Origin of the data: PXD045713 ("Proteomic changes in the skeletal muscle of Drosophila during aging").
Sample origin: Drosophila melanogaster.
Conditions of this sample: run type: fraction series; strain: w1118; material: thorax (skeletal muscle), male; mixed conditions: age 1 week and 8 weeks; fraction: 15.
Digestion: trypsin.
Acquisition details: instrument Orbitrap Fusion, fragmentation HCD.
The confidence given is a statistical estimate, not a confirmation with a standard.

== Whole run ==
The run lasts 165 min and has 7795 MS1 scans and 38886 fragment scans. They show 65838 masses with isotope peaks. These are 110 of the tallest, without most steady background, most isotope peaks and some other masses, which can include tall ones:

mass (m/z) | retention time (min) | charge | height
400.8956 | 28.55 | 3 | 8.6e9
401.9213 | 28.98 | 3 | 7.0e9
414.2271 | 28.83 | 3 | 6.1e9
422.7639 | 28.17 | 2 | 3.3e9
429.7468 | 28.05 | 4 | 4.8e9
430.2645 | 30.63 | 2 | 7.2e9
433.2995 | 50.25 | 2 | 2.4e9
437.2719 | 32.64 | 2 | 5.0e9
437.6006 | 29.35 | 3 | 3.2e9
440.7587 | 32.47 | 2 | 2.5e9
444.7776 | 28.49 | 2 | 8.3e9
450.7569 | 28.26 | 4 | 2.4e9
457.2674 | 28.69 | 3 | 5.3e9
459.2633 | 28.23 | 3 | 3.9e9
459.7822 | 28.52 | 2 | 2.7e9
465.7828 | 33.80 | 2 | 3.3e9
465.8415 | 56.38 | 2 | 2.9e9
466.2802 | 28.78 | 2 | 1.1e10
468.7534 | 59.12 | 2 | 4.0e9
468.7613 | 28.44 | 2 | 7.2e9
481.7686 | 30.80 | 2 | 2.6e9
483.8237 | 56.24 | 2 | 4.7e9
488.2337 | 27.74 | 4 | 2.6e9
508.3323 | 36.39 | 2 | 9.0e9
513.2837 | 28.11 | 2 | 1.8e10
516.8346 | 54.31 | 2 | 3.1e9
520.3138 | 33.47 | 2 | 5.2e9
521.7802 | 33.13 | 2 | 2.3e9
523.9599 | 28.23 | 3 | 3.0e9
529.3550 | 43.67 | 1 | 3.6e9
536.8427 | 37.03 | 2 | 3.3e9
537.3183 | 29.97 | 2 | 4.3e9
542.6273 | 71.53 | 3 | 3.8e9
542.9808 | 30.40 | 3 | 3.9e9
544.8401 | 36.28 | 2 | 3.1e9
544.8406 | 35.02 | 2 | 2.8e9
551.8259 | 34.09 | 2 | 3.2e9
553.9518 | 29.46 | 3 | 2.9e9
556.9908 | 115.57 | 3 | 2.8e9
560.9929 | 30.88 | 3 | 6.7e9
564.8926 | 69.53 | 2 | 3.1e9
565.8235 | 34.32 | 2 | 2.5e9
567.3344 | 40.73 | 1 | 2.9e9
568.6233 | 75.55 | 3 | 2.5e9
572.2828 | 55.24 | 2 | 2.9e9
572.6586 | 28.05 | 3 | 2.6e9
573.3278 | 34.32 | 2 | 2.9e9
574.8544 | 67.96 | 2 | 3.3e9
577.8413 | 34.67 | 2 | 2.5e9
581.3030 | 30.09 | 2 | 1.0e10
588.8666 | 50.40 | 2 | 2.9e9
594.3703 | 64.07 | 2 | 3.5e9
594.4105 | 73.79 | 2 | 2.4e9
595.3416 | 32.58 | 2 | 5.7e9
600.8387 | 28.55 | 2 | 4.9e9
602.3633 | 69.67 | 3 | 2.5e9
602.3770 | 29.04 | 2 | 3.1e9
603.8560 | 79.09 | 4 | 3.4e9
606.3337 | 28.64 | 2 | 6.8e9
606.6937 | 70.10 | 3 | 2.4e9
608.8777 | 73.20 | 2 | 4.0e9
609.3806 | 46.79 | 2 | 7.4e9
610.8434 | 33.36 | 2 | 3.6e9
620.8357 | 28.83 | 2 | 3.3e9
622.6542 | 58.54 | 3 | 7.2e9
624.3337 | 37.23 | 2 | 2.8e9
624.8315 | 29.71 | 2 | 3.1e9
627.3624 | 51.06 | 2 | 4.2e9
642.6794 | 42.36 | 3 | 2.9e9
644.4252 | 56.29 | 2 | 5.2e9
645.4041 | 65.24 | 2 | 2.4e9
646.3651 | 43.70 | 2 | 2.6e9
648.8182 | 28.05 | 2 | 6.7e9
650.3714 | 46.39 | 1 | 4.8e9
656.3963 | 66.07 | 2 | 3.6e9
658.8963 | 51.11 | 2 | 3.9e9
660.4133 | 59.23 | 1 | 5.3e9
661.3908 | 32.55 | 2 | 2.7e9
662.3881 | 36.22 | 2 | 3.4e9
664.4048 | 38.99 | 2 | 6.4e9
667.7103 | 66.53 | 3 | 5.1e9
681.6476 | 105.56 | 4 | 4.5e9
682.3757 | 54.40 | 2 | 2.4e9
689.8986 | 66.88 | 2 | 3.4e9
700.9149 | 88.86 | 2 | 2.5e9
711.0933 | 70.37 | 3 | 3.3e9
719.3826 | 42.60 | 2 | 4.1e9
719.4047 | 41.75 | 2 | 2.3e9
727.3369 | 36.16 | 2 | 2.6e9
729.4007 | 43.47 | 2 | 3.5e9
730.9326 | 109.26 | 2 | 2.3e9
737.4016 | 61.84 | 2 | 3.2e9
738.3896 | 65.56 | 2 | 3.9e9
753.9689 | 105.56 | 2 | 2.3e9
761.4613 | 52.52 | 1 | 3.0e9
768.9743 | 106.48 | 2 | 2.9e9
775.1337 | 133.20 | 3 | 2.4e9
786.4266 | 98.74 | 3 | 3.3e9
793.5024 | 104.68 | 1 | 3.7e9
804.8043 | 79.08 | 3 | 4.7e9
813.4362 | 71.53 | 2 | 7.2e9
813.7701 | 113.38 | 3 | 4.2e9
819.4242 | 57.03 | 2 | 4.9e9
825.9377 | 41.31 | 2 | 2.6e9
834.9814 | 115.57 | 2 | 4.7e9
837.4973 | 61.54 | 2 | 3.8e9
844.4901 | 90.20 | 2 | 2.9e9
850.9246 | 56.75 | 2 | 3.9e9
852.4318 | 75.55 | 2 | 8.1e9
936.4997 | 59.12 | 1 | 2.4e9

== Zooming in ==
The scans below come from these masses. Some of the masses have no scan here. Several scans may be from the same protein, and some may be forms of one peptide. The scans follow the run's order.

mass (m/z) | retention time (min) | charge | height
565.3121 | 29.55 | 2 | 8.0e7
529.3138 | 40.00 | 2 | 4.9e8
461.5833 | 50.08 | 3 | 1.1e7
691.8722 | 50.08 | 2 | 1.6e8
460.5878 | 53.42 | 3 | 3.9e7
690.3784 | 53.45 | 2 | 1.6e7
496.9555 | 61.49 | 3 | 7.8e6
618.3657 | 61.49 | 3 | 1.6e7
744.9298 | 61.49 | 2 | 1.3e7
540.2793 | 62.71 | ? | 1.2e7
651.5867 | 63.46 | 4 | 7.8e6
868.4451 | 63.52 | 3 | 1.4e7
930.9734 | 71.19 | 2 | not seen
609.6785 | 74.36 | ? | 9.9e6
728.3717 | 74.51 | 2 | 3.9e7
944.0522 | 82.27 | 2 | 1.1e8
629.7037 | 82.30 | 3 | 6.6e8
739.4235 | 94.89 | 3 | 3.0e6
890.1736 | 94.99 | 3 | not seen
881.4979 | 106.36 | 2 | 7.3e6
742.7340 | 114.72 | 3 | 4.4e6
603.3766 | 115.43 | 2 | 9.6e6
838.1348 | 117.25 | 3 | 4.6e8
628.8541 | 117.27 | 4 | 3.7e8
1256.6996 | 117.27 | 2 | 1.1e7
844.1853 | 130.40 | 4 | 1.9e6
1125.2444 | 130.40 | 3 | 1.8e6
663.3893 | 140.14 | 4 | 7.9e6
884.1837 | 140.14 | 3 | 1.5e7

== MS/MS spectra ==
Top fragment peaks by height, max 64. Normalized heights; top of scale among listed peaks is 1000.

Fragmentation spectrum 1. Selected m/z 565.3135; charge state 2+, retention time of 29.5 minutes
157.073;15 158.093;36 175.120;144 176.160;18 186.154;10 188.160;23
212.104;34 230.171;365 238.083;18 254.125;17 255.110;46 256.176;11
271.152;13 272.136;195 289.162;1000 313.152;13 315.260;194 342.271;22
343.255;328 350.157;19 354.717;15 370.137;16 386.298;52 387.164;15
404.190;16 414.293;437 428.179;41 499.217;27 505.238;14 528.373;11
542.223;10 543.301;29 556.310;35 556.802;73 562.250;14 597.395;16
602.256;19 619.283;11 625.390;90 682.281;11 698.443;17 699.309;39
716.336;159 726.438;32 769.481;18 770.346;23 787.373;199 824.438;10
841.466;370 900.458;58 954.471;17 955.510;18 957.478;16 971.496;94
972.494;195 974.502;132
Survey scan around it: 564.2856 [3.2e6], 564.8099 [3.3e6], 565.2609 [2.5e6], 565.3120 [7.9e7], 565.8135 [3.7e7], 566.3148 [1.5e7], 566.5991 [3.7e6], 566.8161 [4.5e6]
Annotated peaks:
y1-NH3: 158.093
y1: 175.120
int PN: 212.104
tag ion: 230.171
y2-H2O: 271.152
y2-NH3: 272.136
y2: 289.162
int PNT: 313.152
a1: 315.260
b1: 343.255
y6-NH3(2+): 350.157
a2: 386.298
y3-NH3: 387.164
y3: 404.190
b2: 414.293
int PNTD: 428.179
y4: 505.238
int PNTDN: 542.223
precursor-H2O(2+): 556.310
precursor-NH3(2+): 556.802
a4: 597.395
y5-NH3: 602.256
y5: 619.283
b4: 625.390
a5: 698.443
y6-NH3: 699.309
y6: 716.336
b5: 726.438
y7-NH3: 770.346
y7: 787.373
b6-NH3: 824.438
b6: 841.466
b7: 955.510
Possible peptides:
- (tmt)-IAPNTDNR: 99%

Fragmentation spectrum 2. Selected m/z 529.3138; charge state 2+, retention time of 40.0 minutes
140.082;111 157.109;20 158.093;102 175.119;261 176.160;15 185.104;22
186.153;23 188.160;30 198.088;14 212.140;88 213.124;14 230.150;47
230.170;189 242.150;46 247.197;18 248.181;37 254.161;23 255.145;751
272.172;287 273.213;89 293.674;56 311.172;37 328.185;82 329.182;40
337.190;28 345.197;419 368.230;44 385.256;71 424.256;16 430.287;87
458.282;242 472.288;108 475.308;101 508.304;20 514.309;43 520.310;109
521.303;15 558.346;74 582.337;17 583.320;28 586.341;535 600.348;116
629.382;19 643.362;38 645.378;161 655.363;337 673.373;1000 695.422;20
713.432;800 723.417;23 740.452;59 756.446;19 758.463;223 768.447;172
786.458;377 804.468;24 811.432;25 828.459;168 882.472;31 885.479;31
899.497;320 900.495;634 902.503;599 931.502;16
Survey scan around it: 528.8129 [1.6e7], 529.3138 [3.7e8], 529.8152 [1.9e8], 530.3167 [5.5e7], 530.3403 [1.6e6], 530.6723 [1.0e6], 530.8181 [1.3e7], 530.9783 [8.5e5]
Annotated peaks:
y1-H2O: 157.109
y1-NH3: 158.093
y1: 175.119
tag ion: 230.170
int LQ: 242.150
y2-H2O: 254.161
y2-NH3: 255.145
y2: 272.172
int LQS-H2O: 311.172
int LQS: 329.182
b1: 345.197
y3-NH3: 368.230
y3: 385.256
a2: 430.287
b2: 458.282
y4: 472.288
precursor-H2O(2+): 520.310
a3: 558.346
y5-H2O: 582.337
y5-NH3: 583.320
b3: 586.341
y5: 600.348
a4: 645.378
b4-H2O: 655.363
b4: 673.373
y6-H2O: 695.422
y6: 713.432
a5: 758.463
b5-H2O: 768.447
b5: 786.458
Possible peptides:
- (tmt)-DLQSLPR: 99%

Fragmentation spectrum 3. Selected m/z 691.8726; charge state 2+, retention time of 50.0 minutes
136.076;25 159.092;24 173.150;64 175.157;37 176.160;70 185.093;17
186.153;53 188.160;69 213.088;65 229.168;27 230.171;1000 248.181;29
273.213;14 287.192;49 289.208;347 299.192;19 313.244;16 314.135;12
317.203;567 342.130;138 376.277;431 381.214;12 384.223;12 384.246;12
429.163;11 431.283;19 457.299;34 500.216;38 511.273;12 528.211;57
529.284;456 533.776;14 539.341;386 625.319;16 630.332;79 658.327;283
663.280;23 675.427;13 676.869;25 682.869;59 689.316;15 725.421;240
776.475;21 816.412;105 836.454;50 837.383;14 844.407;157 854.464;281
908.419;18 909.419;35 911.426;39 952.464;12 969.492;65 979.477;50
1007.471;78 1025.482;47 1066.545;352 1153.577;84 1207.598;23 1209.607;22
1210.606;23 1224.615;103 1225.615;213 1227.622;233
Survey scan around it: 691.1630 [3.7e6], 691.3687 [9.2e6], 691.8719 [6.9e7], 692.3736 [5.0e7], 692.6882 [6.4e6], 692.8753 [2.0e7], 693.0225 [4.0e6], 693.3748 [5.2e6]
Annotated peaks:
imm(Y): 136.076
imm(W): 159.092
int PD-CO: 185.093
int PD: 213.088
tag ion: 230.171
a1: 289.208
b1: 317.203
int PDE: 342.130
y1: 376.277
b3-H2O: 511.273
int PDEW: 528.211
b3: 529.284
y6(2+): 533.776
y2: 539.341
a4: 630.332
b4: 658.327
precursor-H2O(2+): 682.869
y3: 725.421
a5: 816.412
y4-H2O: 836.454
b5: 844.407
y4: 854.464
y5-NH3: 952.464
y5: 969.492
a6: 979.477
b6: 1007.471
y6: 1066.545
Possible peptides:
- (tmt)-SPDEWYK(tmt): 99%

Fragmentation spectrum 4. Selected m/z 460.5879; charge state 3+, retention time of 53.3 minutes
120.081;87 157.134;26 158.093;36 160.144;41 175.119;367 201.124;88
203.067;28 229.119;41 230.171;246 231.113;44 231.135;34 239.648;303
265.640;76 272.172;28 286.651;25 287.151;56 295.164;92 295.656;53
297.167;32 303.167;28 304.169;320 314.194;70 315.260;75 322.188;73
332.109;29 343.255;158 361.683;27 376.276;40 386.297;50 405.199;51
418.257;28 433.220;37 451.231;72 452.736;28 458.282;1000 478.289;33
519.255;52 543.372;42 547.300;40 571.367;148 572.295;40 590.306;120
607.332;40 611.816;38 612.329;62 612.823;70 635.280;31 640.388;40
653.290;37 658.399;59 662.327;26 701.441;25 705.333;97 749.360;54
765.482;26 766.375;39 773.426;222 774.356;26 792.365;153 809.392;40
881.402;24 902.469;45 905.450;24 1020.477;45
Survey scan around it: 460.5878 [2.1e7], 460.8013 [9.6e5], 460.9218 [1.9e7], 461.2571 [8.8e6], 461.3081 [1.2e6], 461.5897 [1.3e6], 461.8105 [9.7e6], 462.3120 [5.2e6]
Annotated peaks:
imm(F): 120.081
y1-NH3: 158.093
y1: 175.119
int IS: 201.124
int SD: 203.067
int DI: 229.119
tag ion: 230.171
y3-NH3(2+): 231.135
y3(2+): 239.648
y4-H2O(2+): 295.164
y4-NH3(2+): 295.656
y4(2+): 304.169
y2-NH3: 314.194
a1: 315.260
int SDE: 332.109
b1: 343.255
y5(2+): 361.683
y6(2+): 405.199
int EFR: 433.220
y7-H2O(2+): 452.736
b2: 458.282
y3: 478.289
y8(2+): 519.255
a3: 543.372
b3: 571.367
y4-NH3: 590.306
y4: 607.332
b4-H2O: 640.388
b4: 658.399
y5-NH3: 705.333
b5: 773.426
y6-NH3: 792.365
y6: 809.392
b6: 902.469
y7-NH3: 905.450
y8-NH3: 1020.477
Possible peptides:
- (tmt)-LDISDEFRR: 99%

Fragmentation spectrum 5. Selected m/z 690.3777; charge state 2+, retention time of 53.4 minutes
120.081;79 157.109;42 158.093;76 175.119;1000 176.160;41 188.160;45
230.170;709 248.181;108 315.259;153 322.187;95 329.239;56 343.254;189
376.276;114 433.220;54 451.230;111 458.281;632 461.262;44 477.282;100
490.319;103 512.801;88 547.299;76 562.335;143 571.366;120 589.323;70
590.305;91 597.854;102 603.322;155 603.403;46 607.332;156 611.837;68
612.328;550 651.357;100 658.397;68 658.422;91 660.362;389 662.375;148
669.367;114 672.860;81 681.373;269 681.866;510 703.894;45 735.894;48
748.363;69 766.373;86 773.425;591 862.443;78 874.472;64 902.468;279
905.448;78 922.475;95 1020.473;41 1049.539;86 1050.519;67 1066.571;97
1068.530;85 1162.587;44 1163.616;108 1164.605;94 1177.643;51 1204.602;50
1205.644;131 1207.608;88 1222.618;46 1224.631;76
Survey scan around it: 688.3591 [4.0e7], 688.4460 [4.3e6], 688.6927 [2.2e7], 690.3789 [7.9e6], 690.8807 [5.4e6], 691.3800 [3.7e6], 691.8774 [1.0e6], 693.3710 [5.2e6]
The same neutral mass as scan 4, in a different charge state and at about the same time. Recurring here: that scan's b1, b2, b3, b4, b5, b6, y1 and y4.
Annotated peaks:
imm(F): 120.081
y1-H2O: 157.109
y1-NH3: 158.093
y1: 175.119
tag ion: 230.170
a1: 315.259
b1: 343.254
int EFR: 433.220
b2: 458.281
y3-NH3: 461.262
b3: 571.366
y4-H2O: 589.323
y4-NH3: 590.305
b8(2+): 603.322
y4: 607.332
b4: 658.397
precursor-H2O(2+): 681.373
precursor-NH3(2+): 681.866
b5: 773.425
a6: 874.472
b6: 902.468
y7-NH3: 905.448
y7: 922.475
y8-NH3: 1020.473
b7: 1049.539
a8: 1177.643
b8: 1205.644
Possible peptides:
- (tmt)-LDISDEFRR: 99%

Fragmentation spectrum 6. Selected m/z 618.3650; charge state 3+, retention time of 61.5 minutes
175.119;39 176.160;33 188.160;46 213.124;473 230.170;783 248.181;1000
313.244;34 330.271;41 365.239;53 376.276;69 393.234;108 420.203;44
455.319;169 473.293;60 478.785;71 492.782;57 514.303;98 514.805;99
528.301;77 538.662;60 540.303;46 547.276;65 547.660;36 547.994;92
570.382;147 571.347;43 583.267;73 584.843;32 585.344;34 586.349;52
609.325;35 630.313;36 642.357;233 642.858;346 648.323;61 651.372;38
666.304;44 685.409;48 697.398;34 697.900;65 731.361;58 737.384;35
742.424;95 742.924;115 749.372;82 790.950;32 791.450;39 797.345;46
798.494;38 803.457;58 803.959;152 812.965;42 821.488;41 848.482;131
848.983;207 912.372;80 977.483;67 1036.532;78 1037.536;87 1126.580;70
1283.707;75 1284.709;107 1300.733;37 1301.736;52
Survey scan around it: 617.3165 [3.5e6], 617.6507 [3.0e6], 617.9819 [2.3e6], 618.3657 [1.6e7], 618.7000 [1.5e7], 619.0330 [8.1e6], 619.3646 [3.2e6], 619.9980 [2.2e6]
Annotated peaks:
y1: 175.119
tag ion: 230.170
y8(2+): 492.782
y9(2+): 528.301
b13(2+): 791.450
b6: 798.494
Possible peptides:
- (tmt)-TPAVLSADLRLNTPR: 30%
- anything else: 70%

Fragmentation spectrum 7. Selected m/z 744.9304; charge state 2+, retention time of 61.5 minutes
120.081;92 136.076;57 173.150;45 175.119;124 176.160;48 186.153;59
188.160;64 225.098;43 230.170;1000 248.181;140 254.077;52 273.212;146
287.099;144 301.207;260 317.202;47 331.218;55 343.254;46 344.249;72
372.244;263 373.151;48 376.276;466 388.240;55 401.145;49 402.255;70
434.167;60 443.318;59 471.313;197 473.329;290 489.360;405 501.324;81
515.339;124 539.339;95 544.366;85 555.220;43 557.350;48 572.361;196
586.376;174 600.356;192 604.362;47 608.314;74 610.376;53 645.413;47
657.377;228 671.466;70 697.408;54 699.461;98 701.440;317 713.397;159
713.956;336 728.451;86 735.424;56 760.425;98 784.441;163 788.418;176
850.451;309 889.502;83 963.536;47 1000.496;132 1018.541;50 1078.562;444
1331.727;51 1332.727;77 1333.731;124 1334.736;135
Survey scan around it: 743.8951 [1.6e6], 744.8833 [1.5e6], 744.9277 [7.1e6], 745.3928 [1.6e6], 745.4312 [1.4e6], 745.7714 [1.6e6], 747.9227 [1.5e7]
Annotated peaks:
tag ion: 230.170
a1: 273.212
b1: 301.207
a2: 344.249
b2: 372.244
y1: 376.276
a3: 443.318
b3: 471.313
y2: 489.360
a4: 572.361
y3-H2O: 586.376
b4: 600.356
b5: 657.377
y4: 701.440
a6: 760.425
b6: 788.418
y6: 889.502
b8: 1000.496
y7: 1018.541
Possible peptides:
- (tmt)-AAVEGMPDIK(tmt): 99%

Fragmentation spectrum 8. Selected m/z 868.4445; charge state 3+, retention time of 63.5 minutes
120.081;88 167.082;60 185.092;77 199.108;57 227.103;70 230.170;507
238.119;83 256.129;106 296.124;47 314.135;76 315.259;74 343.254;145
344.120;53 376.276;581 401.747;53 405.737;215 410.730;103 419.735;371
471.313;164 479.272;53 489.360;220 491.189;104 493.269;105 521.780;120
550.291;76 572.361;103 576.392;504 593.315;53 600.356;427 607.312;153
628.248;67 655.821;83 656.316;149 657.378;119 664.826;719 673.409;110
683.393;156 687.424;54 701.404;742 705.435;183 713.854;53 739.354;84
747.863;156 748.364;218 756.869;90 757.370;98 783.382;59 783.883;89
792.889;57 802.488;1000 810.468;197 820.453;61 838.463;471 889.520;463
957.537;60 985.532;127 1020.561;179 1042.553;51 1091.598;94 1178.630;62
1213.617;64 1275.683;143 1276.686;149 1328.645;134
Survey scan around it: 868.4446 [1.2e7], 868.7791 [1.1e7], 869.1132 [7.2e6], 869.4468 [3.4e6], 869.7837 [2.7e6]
Annotated peaks:
imm(F): 120.081
int PS-H2O: 167.082
int PS: 185.092
int PE-CO: 199.108
int PE: 227.103
tag ion: 230.170
int PSA-H2O: 238.119
int PSA: 256.129
int SPE-H2O: 296.124
int SPE: 314.135
a1: 315.259
b1: 343.254
int GGND: 344.120
y1: 376.276
y5(2+): 401.747
b5-H2O(2+): 410.730
b5(2+): 419.735
b2: 471.313
y2: 489.360
b6(2+): 493.269
b7(2+): 521.780
b8(2+): 550.291
a3: 572.361
y3: 576.392
b3: 600.356
b9(2+): 607.312
b10-H2O(2+): 655.821
b10-NH3(2+): 656.316
b10(2+): 664.826
a4: 673.409
b4-H2O: 683.393
y4-H2O: 687.424
b4: 701.404
y4: 705.435
b12-H2O(2+): 747.863
b12-H2O(2+) 13C: 748.364
b12(2+): 756.869
b12(2+) 13C: 757.370
b13-H2O(2+): 783.382
b13-H2O(2+) 13C: 783.883
y5: 802.488
a5: 810.468
b5-H2O: 820.453
b5: 838.463
y6: 889.520
a6: 957.537
b6: 985.532
y7: 1020.561
b7: 1042.553
y8: 1091.598
y9: 1178.630
b9: 1213.617
y10: 1275.683
y10 13C: 1276.686
b10: 1328.645
Possible peptides:
- (tmt)-LQETHFGGNDPSAMSPESLK(tmt): 99%

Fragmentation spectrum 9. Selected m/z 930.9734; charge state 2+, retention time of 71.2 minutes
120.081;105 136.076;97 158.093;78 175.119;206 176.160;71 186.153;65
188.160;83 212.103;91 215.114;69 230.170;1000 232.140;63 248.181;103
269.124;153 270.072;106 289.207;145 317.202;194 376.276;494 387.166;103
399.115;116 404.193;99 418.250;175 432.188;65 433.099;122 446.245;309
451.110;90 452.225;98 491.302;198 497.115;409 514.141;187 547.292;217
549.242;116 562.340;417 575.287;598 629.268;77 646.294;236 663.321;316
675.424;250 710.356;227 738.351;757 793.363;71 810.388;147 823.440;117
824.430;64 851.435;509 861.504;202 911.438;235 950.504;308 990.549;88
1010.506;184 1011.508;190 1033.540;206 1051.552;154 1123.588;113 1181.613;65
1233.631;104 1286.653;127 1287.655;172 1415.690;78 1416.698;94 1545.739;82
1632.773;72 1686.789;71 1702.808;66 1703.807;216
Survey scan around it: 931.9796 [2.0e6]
Annotated peaks:
imm(F): 120.081
imm(Y): 136.076
y1-NH3: 158.093
y1: 175.119
int PN: 212.103
y2-NH3: 215.114
tag ion: 230.170
y2: 232.140
int PNG: 269.124
a1: 289.207
b1: 317.202
a2: 418.250
int PNGY: 432.188
b2: 446.245
y4: 452.225
a3: 547.292
y5-NH3: 549.242
b3: 575.287
y6-NH3: 646.294
y6: 663.321
a4: 710.356
b4: 738.351
y7-NH3: 793.363
y7: 810.388
a5: 823.440
b5: 851.435
y8: 911.438
b6: 950.504
y9: 1010.506
y9 13C: 1011.508
b7-H2O: 1033.540
b7: 1051.552
y10: 1123.588
y11: 1286.653
y11 13C: 1287.655
y12: 1415.690
y12 13C: 1416.698
Possible peptides:
- (tmt)-SEEYIVTFPNGYGR: 99%

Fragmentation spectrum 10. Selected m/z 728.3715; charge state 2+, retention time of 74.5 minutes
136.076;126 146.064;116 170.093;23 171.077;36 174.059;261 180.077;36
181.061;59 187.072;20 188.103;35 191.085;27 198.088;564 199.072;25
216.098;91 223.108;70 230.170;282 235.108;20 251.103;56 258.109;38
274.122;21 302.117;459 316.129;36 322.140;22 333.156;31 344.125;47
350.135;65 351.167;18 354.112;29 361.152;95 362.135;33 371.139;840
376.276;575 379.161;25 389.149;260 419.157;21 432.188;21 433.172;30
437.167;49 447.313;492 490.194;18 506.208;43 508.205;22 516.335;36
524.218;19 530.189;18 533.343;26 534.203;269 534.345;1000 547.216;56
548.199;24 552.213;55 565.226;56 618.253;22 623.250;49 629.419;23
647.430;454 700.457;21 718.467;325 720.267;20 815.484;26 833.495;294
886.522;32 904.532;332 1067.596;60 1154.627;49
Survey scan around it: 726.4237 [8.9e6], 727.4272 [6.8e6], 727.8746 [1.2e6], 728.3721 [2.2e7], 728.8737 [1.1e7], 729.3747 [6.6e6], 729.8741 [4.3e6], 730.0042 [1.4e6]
Annotated peaks:
imm(Y): 136.076
a1: 146.064
b1: 174.059
int AD: 187.072
int QS-CO: 188.103
int QS-H2O: 198.088
int QS: 216.098
int SY-CO: 223.108
tag ion: 230.170
int YA: 235.108
int SY: 251.103
int ADA: 258.109
a2: 274.122
b2: 302.117
int SYA: 322.140
int YAD: 350.135
a3: 361.152
b3-H2O: 371.139
y1: 376.276
int QSY: 379.161
b3: 389.149
int SYAD: 437.167
y2: 447.313
y3-H2O: 516.335
a4: 524.218
b4-H2O: 534.203
y3: 534.345
b4: 552.213
b5: 623.250
y4-H2O: 629.419
y4: 647.430
y5-H2O: 700.457
y5: 718.467
b6-H2O: 720.267
y6-H2O: 815.484
y6: 833.495
y7-H2O: 886.522
y7: 904.532
y8: 1067.596
y9: 1154.627
Possible peptides:
- (ac)-MQSYADALSAK(tmt): 99%

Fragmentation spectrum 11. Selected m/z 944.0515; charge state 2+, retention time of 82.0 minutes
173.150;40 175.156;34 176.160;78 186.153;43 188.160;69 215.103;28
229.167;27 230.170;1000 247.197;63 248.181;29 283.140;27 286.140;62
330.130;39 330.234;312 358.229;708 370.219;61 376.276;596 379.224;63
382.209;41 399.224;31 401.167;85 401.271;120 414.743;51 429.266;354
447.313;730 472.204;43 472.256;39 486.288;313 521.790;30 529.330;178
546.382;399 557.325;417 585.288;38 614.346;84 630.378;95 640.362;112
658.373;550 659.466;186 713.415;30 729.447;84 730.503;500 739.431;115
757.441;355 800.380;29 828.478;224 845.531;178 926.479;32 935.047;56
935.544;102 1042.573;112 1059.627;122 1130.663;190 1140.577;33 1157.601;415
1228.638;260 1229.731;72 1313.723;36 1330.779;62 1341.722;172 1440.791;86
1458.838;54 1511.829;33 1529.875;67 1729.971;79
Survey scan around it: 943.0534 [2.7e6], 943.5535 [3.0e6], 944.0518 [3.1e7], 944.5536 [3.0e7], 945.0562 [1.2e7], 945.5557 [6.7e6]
Annotated peaks:
int DV: 215.103
tag ion: 230.170
int VAD: 286.140
int DVD: 330.130
a1: 330.234
b1: 358.229
y1: 376.276
int VDAL: 399.224
int ADVD: 401.167
a2: 401.271
b2: 429.266
y2: 447.313
b3: 486.288
a4: 529.330
y3: 546.382
b4: 557.325
a5: 630.378
b5-H2O: 640.362
b5: 658.373
y4: 659.466
a6: 729.447
y5: 730.503
b6-H2O: 739.431
b6: 757.441
b7: 828.478
y6: 845.531
b8-NH3: 926.479
precursor-H2O(2+): 935.047
precursor-NH3(2+): 935.544
b9: 1042.573
y8: 1059.627
y9: 1130.663
b10-NH3: 1140.577
b10: 1157.601
b11: 1228.638
y10: 1229.731
a12: 1313.723
y11: 1330.779
b12: 1341.722
b13: 1440.791
y13: 1458.838
b14: 1511.829
y14: 1529.875
Possible peptides:
- (tmt)-QAGATVADVDALVAK(tmt): 99%

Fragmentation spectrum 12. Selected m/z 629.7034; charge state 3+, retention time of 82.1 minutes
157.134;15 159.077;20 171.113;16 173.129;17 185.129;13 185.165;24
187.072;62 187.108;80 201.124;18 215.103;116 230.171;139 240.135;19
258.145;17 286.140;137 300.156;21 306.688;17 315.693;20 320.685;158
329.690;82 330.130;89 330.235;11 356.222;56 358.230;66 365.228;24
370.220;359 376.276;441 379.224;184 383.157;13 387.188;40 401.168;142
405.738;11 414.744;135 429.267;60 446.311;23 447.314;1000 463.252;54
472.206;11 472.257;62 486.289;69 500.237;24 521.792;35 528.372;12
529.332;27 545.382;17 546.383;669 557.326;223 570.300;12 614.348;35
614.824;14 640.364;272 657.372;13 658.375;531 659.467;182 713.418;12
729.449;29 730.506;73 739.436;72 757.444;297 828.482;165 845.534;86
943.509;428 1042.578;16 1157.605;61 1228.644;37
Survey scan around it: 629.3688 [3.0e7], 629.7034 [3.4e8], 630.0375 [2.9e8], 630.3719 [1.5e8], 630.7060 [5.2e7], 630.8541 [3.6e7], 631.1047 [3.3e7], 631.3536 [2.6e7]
The same neutral mass as scan 11, at another charge and at about the same time. Shared peaks include scan 11's b10, b11, y1, y2, y3, y4, y5 and y6.
Annotated peaks:
int AL-CO: 157.134
int AD-CO: 159.077
int VA: 171.113
int TV-CO: 173.129
int AL: 185.129
int AD: 187.072
int DV-CO: 187.108
int TV: 201.124
int DV: 215.103
tag ion: 230.171
int VAD: 286.140
int DAL: 300.156
int DVD: 330.130
y4(2+): 330.235
b1: 358.230
y1: 376.276
int TVAD: 387.188
int ADVD: 401.168
b2: 429.267
y2: 447.314
b3: 486.289
y3-H2O: 528.372
a4: 529.332
y3: 546.383
b4: 557.326
b5-H2O: 640.364
b5: 658.375
y4: 659.467
a6: 729.449
y5: 730.506
b6-H2O: 739.436
b6: 757.444
b7: 828.482
y6: 845.534
b8: 943.509
b9: 1042.578
b10: 1157.605
b11: 1228.644
Possible peptides:
- (tmt)-QAGATVADVDALVAK(tmt): 99%

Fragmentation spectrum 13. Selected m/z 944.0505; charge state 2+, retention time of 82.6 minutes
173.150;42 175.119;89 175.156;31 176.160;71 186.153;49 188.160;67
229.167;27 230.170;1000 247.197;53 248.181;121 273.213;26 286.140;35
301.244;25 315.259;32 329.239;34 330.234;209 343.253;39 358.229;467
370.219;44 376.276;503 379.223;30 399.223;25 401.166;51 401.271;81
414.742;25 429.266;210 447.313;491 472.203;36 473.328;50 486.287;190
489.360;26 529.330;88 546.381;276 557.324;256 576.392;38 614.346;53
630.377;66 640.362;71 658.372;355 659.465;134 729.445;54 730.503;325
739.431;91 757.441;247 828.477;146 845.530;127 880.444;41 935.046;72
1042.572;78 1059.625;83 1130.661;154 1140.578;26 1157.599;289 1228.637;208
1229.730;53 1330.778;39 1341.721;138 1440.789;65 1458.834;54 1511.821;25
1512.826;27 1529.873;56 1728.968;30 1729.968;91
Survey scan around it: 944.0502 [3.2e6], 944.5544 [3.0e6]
The same neutral mass as scan 12, in a different charge state and at about the same time. The peaks in common include scan 12's b10, b11, y1, y2, y3, y4, y5 and y6.
Annotated peaks:
tag ion: 230.170
int VAD: 286.140
a1: 330.234
b1: 358.229
y1: 376.276
int VDAL: 399.223
int ADVD: 401.166
a2: 401.271
b2: 429.266
y2: 447.313
b3: 486.287
a4: 529.330
y3: 546.381
b4: 557.324
a5: 630.377
b5-H2O: 640.362
b5: 658.372
y4: 659.465
a6: 729.445
y5: 730.503
b6-H2O: 739.431
b6: 757.441
b7: 828.477
y6: 845.530
precursor-H2O(2+): 935.046
b9: 1042.572
y8: 1059.625
y9: 1130.661
b10-NH3: 1140.578
b10: 1157.599
b11: 1228.637
y10: 1229.730
y11: 1330.778
b12: 1341.721
b13: 1440.789
y13: 1458.834
b14: 1511.821
b14 13C: 1512.826
y14: 1529.873
Possible peptides:
- (tmt)-QAGATVADVDALVAK(tmt): 99%

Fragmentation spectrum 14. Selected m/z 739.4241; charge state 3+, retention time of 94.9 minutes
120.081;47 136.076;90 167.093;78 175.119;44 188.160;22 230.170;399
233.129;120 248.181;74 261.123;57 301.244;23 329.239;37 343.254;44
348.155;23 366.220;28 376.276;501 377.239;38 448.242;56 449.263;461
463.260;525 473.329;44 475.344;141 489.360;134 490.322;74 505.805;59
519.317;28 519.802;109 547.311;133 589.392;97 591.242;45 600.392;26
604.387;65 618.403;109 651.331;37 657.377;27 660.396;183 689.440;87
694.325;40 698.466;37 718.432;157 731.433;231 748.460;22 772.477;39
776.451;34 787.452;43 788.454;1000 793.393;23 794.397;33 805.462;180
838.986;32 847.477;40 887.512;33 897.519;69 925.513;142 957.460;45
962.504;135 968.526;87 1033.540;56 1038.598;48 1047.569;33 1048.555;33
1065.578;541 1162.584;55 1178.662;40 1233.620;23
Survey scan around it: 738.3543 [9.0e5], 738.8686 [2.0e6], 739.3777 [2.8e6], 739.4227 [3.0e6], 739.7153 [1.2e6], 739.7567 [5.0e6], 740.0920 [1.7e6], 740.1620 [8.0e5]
Annotated peaks:
imm(Y): 136.076
tag ion: 230.170
int PY-CO: 233.129
int PY: 261.123
int PYS: 348.155
y1: 376.276
b2: 448.242
b7(2+): 463.260
y2: 475.344
a3: 519.317
b8(2+): 519.802
b3: 547.311
int PYSNE: 591.242
y3: 604.387
b4: 660.396
y4: 718.432
b5: 731.433
y5-H2O: 787.452
b6: 788.454
y5: 805.462
a7: 897.519
b7: 925.513
y6: 968.526
b8: 1038.598
y7-H2O: 1047.569
y7-NH3: 1048.555
y7: 1065.578
y8: 1178.662
Possible peptides:
- (tmt)-MSVLAGHLIPYSNEVK(tmt): 99%

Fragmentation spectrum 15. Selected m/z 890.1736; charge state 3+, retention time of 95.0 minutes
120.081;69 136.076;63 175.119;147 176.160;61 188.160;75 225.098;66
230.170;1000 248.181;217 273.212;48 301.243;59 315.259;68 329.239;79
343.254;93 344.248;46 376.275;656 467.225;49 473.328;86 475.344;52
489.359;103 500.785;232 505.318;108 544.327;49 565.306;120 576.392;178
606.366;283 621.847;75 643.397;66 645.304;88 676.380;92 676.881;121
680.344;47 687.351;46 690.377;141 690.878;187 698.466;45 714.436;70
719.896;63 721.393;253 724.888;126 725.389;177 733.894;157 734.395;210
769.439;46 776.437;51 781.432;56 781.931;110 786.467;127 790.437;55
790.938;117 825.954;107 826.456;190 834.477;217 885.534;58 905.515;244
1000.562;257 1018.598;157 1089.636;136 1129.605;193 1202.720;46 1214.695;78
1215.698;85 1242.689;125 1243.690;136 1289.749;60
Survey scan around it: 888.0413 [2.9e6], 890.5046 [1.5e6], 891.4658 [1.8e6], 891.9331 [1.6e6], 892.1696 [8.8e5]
Annotated peaks:
int HS: 225.098
tag ion: 230.170
y1: 376.275
int ELHS: 467.225
b7(2+): 500.785
y2: 505.318
b8(2+): 565.306
y3: 606.366
b9(2+): 621.847
b10(2+): 690.377
b10(2+) 13C: 690.878
y4: 721.393
b11-H2O(2+): 724.888
b11-H2O(2+) 13C: 725.389
b11(2+): 733.894
b11(2+) 13C: 734.395
b5-NH3: 769.439
b12-H2O(2+): 781.432
b5: 786.467
b12(2+): 790.437
b13(2+): 825.954
y13-NH3(2+): 826.456
y5: 834.477
b6: 885.534
y6: 905.515
b7: 1000.562
y7: 1018.598
y8: 1089.636
b8: 1129.605
y9: 1202.720
a9: 1214.695
a9 13C: 1215.698
b9: 1242.689
b9 13C: 1243.690
y10: 1289.749
Possible peptides:
- (tmt)-RGTLEVDELHSLALALDTEK(tmt): 99%

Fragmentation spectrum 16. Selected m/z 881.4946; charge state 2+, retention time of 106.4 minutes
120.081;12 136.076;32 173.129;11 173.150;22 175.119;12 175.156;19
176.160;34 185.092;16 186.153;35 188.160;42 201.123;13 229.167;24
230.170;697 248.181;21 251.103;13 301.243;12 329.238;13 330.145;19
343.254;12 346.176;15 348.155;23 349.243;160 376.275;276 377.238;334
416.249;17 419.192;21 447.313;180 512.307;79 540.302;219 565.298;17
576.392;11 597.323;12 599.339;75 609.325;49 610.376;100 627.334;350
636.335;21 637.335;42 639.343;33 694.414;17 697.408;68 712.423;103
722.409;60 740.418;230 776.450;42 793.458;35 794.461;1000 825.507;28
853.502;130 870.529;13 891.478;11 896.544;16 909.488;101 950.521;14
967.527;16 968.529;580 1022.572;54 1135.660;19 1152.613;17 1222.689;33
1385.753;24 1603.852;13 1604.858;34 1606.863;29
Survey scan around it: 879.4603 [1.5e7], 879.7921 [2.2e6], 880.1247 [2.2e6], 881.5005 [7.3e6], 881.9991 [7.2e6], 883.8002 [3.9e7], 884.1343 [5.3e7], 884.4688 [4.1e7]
Annotated peaks:
imm(F): 120.081
imm(Y): 136.076
int SL-CO: 173.129
int PS: 185.092
int SL: 201.123
tag ion: 230.170
int YS: 251.103
int PSY-H2O: 330.145
int PSY: 348.155
a1: 349.243
y1: 376.275
b1: 377.238
int PSYA: 419.192
y2: 447.313
a2: 512.307
b2: 540.302
a3: 599.339
b3-H2O: 609.325
y3: 610.376
b3: 627.334
y4: 697.408
a4: 712.423
b4-H2O: 722.409
b4: 740.418
y5-H2O: 776.450
y5: 794.461
a5: 825.507
b5: 853.502
y6-H2O: 891.478
y6: 909.488
b6-H2O: 950.521
b6: 968.529
y7: 1022.572
y8: 1135.660
b8: 1152.613
y9: 1222.689
y10: 1385.753
Possible peptides:
- (tmt)-FYSLLDPSYAK(tmt): 99%

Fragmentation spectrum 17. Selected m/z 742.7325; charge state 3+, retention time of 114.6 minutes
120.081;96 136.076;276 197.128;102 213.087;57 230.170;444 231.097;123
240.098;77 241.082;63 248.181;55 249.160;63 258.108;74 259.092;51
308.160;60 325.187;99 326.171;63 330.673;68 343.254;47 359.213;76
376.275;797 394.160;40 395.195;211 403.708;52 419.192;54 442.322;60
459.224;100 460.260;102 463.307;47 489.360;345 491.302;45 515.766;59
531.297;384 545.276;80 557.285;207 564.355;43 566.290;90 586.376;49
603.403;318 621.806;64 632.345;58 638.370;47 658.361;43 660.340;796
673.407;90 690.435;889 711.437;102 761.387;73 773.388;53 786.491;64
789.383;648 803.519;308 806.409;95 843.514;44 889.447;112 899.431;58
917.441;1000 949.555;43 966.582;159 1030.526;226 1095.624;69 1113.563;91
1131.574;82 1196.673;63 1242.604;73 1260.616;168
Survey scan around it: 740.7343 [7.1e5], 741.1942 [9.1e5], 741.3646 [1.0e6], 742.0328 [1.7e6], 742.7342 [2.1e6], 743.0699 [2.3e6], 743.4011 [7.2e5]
Annotated peaks:
imm(Y): 136.076
int TE-H2O: 213.087
tag ion: 230.170
int TE: 231.097
int EQ-H2O: 240.098
int EE-H2O: 241.082
int EQ: 258.108
int EE: 259.092
b1: 359.213
y1: 376.275
int TEY: 394.160
b2: 460.260
y2: 489.360
b3: 531.297
y3-NH3: 586.376
y3: 603.403
a4: 632.345
b4: 660.340
y4-NH3: 673.407
y4: 690.435
a5: 761.387
y5-NH3: 786.491
b5: 789.383
y5: 803.519
a6: 889.447
b6-H2O: 899.431
b6: 917.441
y6-NH3: 949.555
y6: 966.582
b7: 1030.526
y7: 1095.624
b8-H2O: 1113.563
b8: 1131.574
y8: 1196.673
b9-H2O: 1242.604
b9: 1260.616
Possible peptides:
- (tmt)-ETAEEQLTEYLSNLK(tmt): 99%

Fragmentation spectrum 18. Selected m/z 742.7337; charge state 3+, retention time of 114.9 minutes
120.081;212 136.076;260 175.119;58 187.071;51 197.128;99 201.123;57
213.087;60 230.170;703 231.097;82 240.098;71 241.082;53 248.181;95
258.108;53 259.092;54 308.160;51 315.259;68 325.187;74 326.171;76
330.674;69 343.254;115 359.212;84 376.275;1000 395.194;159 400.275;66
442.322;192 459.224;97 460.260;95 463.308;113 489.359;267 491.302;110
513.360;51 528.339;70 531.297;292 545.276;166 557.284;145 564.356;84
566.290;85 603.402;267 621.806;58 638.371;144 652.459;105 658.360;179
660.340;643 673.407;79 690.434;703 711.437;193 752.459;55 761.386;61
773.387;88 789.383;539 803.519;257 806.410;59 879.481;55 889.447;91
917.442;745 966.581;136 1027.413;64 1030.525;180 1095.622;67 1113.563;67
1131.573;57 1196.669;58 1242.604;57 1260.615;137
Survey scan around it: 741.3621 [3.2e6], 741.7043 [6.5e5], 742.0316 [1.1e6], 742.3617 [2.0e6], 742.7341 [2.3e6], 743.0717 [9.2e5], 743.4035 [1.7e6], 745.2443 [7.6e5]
Same precursor as scan 17 and at about the same time. The peaks in common include scan 17's y1, y2, y3, y4, y5, y6, y7 and y8.
Annotated peaks:
imm(Y): 136.076
int LS: 201.123
int TE-H2O: 213.087
tag ion: 230.170
int TE: 231.097
int EQ-H2O: 240.098
int EE-H2O: 241.082
int EQ: 258.108
int EE: 259.092
b1: 359.212
y1: 376.275
b2: 460.260
y2: 489.359
b3: 531.297
y3: 603.402
b4: 660.340
y4-NH3: 673.407
y4: 690.434
a5: 761.386
b5: 789.383
y5: 803.519
a6: 889.447
b6: 917.442
y6: 966.581
b7: 1030.525
y7: 1095.622
b8-H2O: 1113.563
b8: 1131.573
y8: 1196.669
b9-H2O: 1242.604
b9: 1260.615
Possible peptides:
- (tmt)-ETAEEQLTEYLSNLK(tmt): 99%

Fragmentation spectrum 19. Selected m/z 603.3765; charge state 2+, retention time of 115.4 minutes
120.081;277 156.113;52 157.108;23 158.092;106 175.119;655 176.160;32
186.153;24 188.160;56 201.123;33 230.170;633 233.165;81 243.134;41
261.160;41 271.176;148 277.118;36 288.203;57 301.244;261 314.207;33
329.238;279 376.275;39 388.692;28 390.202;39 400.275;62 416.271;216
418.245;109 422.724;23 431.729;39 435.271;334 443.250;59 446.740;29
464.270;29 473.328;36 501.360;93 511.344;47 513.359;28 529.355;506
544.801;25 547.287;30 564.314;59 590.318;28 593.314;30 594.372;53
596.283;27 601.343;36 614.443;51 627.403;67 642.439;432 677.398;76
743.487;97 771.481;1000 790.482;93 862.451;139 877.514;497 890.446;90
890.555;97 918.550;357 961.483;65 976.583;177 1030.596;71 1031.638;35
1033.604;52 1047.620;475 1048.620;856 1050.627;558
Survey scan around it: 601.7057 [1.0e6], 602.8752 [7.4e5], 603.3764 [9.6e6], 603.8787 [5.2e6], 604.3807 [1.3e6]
Annotated peaks:
imm(F): 120.081
y1-H2O: 157.108
y1-NH3: 158.092
y1: 175.119
int SL: 201.123
tag ion: 230.170
int FL-CO: 233.165
int IE: 243.134
int FL: 261.160
y2-NH3: 271.176
int EF: 277.118
y2: 288.203
a1: 301.244
int SLI: 314.207
b1: 329.238
int IEF: 390.202
b2: 416.271
y3-NH3: 418.245
y3: 435.271
int SLIE: 443.250
a3: 501.360
b3-H2O: 511.344
b3: 529.355
y4-NH3: 547.287
y4: 564.314
precursor-H2O(2+): 594.372
a4: 614.443
b4: 642.439
y5: 677.398
a5: 743.487
b5: 771.481
y6: 790.482
y7: 877.514
a6: 890.555
b6: 918.550
b7: 1031.638
Possible peptides:
- (tmt)-VSLIEFLR: 99%

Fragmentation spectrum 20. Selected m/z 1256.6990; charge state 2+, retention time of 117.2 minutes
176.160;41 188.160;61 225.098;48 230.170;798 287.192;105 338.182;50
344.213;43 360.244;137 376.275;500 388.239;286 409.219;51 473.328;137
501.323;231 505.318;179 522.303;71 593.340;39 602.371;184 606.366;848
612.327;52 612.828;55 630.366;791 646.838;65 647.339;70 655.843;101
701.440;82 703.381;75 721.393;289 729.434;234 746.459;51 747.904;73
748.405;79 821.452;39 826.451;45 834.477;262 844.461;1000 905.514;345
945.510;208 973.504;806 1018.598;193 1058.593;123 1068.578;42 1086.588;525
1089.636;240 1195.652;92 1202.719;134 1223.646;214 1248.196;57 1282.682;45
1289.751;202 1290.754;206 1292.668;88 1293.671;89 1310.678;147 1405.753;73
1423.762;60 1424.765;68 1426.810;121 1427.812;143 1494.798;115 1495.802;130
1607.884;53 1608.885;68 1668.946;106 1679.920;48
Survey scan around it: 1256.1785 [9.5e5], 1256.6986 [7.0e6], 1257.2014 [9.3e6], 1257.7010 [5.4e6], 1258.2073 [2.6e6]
Compared with scan 15, this peptide measures about 156.12 Da lighter. Recurring here: scan 15's y3, y4, y5, y6, y7, y8, y9 and y10. Moved by the same mass: that scan's b5 to 630.366 (b4 here), b6 to 729.434 (b5 here), b7 to 844.461 (b6 here), b8 to 973.504 (b7 here), b9 to 1086.588 (b8 here).
Annotated peaks:
int HS: 225.098
tag ion: 230.170
b1: 287.192
int LHS: 338.182
a2: 360.244
y1: 376.275
b2: 388.239
int HSLA: 409.219
a3: 473.328
b3: 501.323
y2: 505.318
a4: 602.371
y3: 606.366
b9(2+): 612.327
b9(2+) 13C: 612.828
b4: 630.366
b10-H2O(2+): 646.838
b10-H2O(2+) 13C: 647.339
b10(2+): 655.843
a5: 701.440
y4-H2O: 703.381
y4: 721.393
b5: 729.434
b12(2+): 747.904
b12(2+) 13C: 748.405
b6-H2O: 826.451
y5: 834.477
b6: 844.461
y6: 905.514
a7: 945.510
b7: 973.504
y7: 1018.598
a8: 1058.593
b8-H2O: 1068.578
b8: 1086.588
y8: 1089.636
a9: 1195.652
y9: 1202.719
b9: 1223.646
precursor-NH3(2+): 1248.196
a10: 1282.682
y10: 1289.751
y10 13C: 1290.754
b10-H2O: 1292.668
b10-H2O 13C: 1293.671
b10: 1310.678
b11-H2O: 1405.753
b11: 1423.762
b11 13C: 1424.765
y11: 1426.810
y11 13C: 1427.812
b12: 1494.798
b12 13C: 1495.802
b13: 1607.884
b13 13C: 1608.885
y13: 1668.946
Possible peptides:
- (tmt)-GTLEVDELHSLALALDTEK(tmt): 99%

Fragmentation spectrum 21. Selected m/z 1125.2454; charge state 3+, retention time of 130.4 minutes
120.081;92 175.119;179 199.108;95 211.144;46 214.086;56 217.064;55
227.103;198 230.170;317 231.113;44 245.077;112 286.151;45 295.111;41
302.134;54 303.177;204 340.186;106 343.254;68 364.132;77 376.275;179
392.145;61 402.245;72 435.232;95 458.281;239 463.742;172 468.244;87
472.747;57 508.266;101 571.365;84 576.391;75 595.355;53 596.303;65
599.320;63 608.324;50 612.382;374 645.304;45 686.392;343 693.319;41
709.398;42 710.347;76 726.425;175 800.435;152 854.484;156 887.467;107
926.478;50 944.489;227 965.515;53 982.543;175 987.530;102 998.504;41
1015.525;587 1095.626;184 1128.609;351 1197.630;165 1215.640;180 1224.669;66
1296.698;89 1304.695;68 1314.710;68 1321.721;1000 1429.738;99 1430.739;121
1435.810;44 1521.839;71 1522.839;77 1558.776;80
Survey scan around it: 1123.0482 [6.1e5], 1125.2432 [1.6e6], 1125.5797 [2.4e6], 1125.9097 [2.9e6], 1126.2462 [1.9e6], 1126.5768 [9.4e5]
Annotated peaks:
imm(F): 120.081
y1: 175.119
int PE-CO: 199.108
int LP: 211.144
int PE: 227.103
tag ion: 230.170
int DE: 245.077
y2-NH3: 286.151
int FM(ox): 295.111
int SVD: 302.134
y2: 303.177
int LPE: 340.186
b1: 343.254
int DEF: 392.145
y3: 402.245
b2: 458.281
int PELQ: 468.244
b3: 571.365
y5-NH3: 595.355
int PELQQ: 596.303
y5: 612.382
b4: 686.392
y6-NH3: 709.398
int PELQQN: 710.347
y6: 726.425
b5: 800.435
y7: 854.484
b6: 887.467
b7-H2O: 926.478
b7: 944.489
y8-NH3: 965.515
y8: 982.543
a8: 987.530
b8-NH3: 998.504
b8: 1015.525
y9: 1095.626
b9: 1128.609
b10-H2O: 1197.630
b10: 1215.640
y10: 1224.669
b11-H2O: 1296.698
y11-NH3: 1304.695
b11: 1314.710
y11: 1321.721
b12: 1429.738
b12 13C: 1430.739
y13: 1521.839
y13 13C: 1522.839
b13: 1558.776
Possible peptides:
- (tmt)-LDLDNSGALSVDEFM(ox)SLPELQQNPLVQR: 99%

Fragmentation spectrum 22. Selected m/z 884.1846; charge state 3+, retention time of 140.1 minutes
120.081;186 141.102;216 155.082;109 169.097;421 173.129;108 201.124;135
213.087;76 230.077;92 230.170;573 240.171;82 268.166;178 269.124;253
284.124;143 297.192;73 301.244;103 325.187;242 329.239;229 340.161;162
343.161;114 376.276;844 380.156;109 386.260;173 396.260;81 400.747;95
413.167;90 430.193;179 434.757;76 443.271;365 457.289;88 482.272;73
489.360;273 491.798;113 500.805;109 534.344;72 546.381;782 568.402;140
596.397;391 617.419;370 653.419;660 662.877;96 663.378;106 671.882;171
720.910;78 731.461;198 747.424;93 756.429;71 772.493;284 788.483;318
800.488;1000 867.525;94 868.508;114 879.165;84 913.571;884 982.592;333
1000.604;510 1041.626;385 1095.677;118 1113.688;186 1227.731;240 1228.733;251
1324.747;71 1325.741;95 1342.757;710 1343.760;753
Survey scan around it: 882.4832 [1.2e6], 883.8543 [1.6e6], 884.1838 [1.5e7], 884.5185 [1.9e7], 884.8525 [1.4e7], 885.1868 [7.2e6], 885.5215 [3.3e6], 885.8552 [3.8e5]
Annotated peaks:
imm(F): 120.081
int PA-CO: 141.102
int GP: 155.082
int PA: 169.097
int LS-CO: 173.129
int LS: 201.124
int DP: 213.087
int ND: 230.077
tag ion: 230.170
int GPL: 268.166
int PGN: 269.124
int DPA: 284.124
a1: 301.244
int GPLG: 325.187
b1: 329.239
int PGNA: 340.161
int LND: 343.161
y1: 376.276
b2: 386.260
int SLND: 430.193
y7-NH3(2+): 434.757
y7(2+): 443.271
y2: 489.360
y3: 546.381
a4: 568.402
b4: 596.397
y4: 617.419
b5: 653.419
y5: 731.461
a6: 772.493
y6: 788.483
b6: 800.488
y7-NH3: 868.508
b7: 913.571
b8-H2O: 982.592
b8: 1000.604
y9: 1041.626
b9-H2O: 1095.677
b9: 1113.688
b10: 1227.731
b10 13C: 1228.733
b11-H2O: 1324.747
b11-NH3: 1325.741
b11: 1342.757
b11 13C: 1343.760
Possible peptides:
- (tmt)-VGPLGFLSLNDPAVGVPGNAGLK(tmt): 99%

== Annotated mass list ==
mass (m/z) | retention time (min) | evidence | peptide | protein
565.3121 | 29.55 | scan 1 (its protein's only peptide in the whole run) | (tmt)-IAPNTDNR | Cbp20 (rests on one peptide)
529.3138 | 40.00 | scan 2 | (tmt)-DLQSLPR | Past1
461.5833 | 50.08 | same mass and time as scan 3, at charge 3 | (tmt)-SPDEWYK(tmt) | RE05438p (Q6NP70)
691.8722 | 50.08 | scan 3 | (tmt)-SPDEWYK(tmt) | RE05438p (Q6NP70)
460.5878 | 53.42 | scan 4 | (tmt)-LDISDEFRR | Past1
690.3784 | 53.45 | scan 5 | (tmt)-LDISDEFRR | Past1
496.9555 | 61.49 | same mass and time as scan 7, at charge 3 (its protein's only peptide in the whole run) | (tmt)-AAVEGMPDIK(tmt) | mRpL20 (rests on one peptide)
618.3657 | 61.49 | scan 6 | (tmt)-TPAVLSADLRLNTPR (only a guess) | Etfb, if the peptide is right
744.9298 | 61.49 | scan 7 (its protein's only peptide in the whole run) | (tmt)-AAVEGMPDIK(tmt) | mRpL20 (rests on one peptide)
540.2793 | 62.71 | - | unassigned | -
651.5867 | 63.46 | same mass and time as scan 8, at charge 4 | (tmt)-LQETHFGGNDPSAMSPESLK(tmt) | alpha-Est3-RA
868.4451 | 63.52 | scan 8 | (tmt)-LQETHFGGNDPSAMSPESLK(tmt) | alpha-Est3-RA
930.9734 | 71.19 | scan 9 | (tmt)-SEEYIVTFPNGYGR | Oxysterol-binding protein (D3DMG7)
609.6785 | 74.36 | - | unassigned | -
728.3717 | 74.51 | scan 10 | (ac)-MQSYADALSAK(tmt) | RE05438p (Q6NP70)
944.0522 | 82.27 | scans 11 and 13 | (tmt)-QAGATVADVDALVAK(tmt) | Etfb
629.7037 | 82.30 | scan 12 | (tmt)-QAGATVADVDALVAK(tmt) | Etfb
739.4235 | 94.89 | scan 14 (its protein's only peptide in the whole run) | (tmt)-MSVLAGHLIPYSNEVK(tmt) | BcDNA.GH06032 (Q9Y139) (rests on one peptide)
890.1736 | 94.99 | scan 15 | (tmt)-RGTLEVDELHSLALALDTEK(tmt) | Fer2LCH
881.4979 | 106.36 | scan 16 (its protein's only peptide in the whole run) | (tmt)-FYSLLDPSYAK(tmt) | Dolichyl-diphosphooligosaccharide--protein glycosyltransferase subunit STT3A (B3DN57) (rests on one peptide)
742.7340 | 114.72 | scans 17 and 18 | (tmt)-ETAEEQLTEYLSNLK(tmt) | Cog1
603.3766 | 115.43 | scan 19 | (tmt)-VSLIEFLR | Cog1
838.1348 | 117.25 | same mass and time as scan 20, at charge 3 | (tmt)-GTLEVDELHSLALALDTEK(tmt) | Fer2LCH
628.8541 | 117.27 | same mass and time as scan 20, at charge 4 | (tmt)-GTLEVDELHSLALALDTEK(tmt) | Fer2LCH
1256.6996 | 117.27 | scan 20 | (tmt)-GTLEVDELHSLALALDTEK(tmt) | Fer2LCH
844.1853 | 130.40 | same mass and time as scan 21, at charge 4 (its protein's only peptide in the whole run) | (tmt)-LDLDNSGALSVDEFM(ox)SLPELQQNPLVQR | CanB2 (rests on one peptide)
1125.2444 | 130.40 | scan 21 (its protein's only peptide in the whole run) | (tmt)-LDLDNSGALSVDEFM(ox)SLPELQQNPLVQR | CanB2 (rests on one peptide)
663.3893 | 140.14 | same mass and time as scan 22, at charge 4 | (tmt)-VGPLGFLSLNDPAVGVPGNAGLK(tmt) | alpha-Est3-RA
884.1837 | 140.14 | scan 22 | (tmt)-VGPLGFLSLNDPAVGVPGNAGLK(tmt) | alpha-Est3-RA

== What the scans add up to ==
- Scans 2, 4 and 5: 2 peptides of AT21416p (Past1, Q8T8W3). These scans cover residues 197-205 and 284-290 of its 540 residues.
- Scans 3 and 10: 2 peptides of RE05438p (CG32626, Q6NP70). These scans cover residues 1-11 and 449-455 of its 665 residues.
- Scans 8 and 22: 2 peptides of carboxylesterase (alpha-Est3-RA, F0JAJ1). These scans cover residues 14-36 and 244-263 of its 419 residues.
- Scans 15 and 20: 2 peptides of Ferritin light chain (Fer2LCH, Q9VA83). These scans cover residues 134-153 of its 227 residues.
- Scans 17, 18 and 19: 2 peptides of Conserved oligomeric Golgi complex subunit 1 (Cog1, Q9VGC3). These scans cover residues 505-527 of its 886 residues.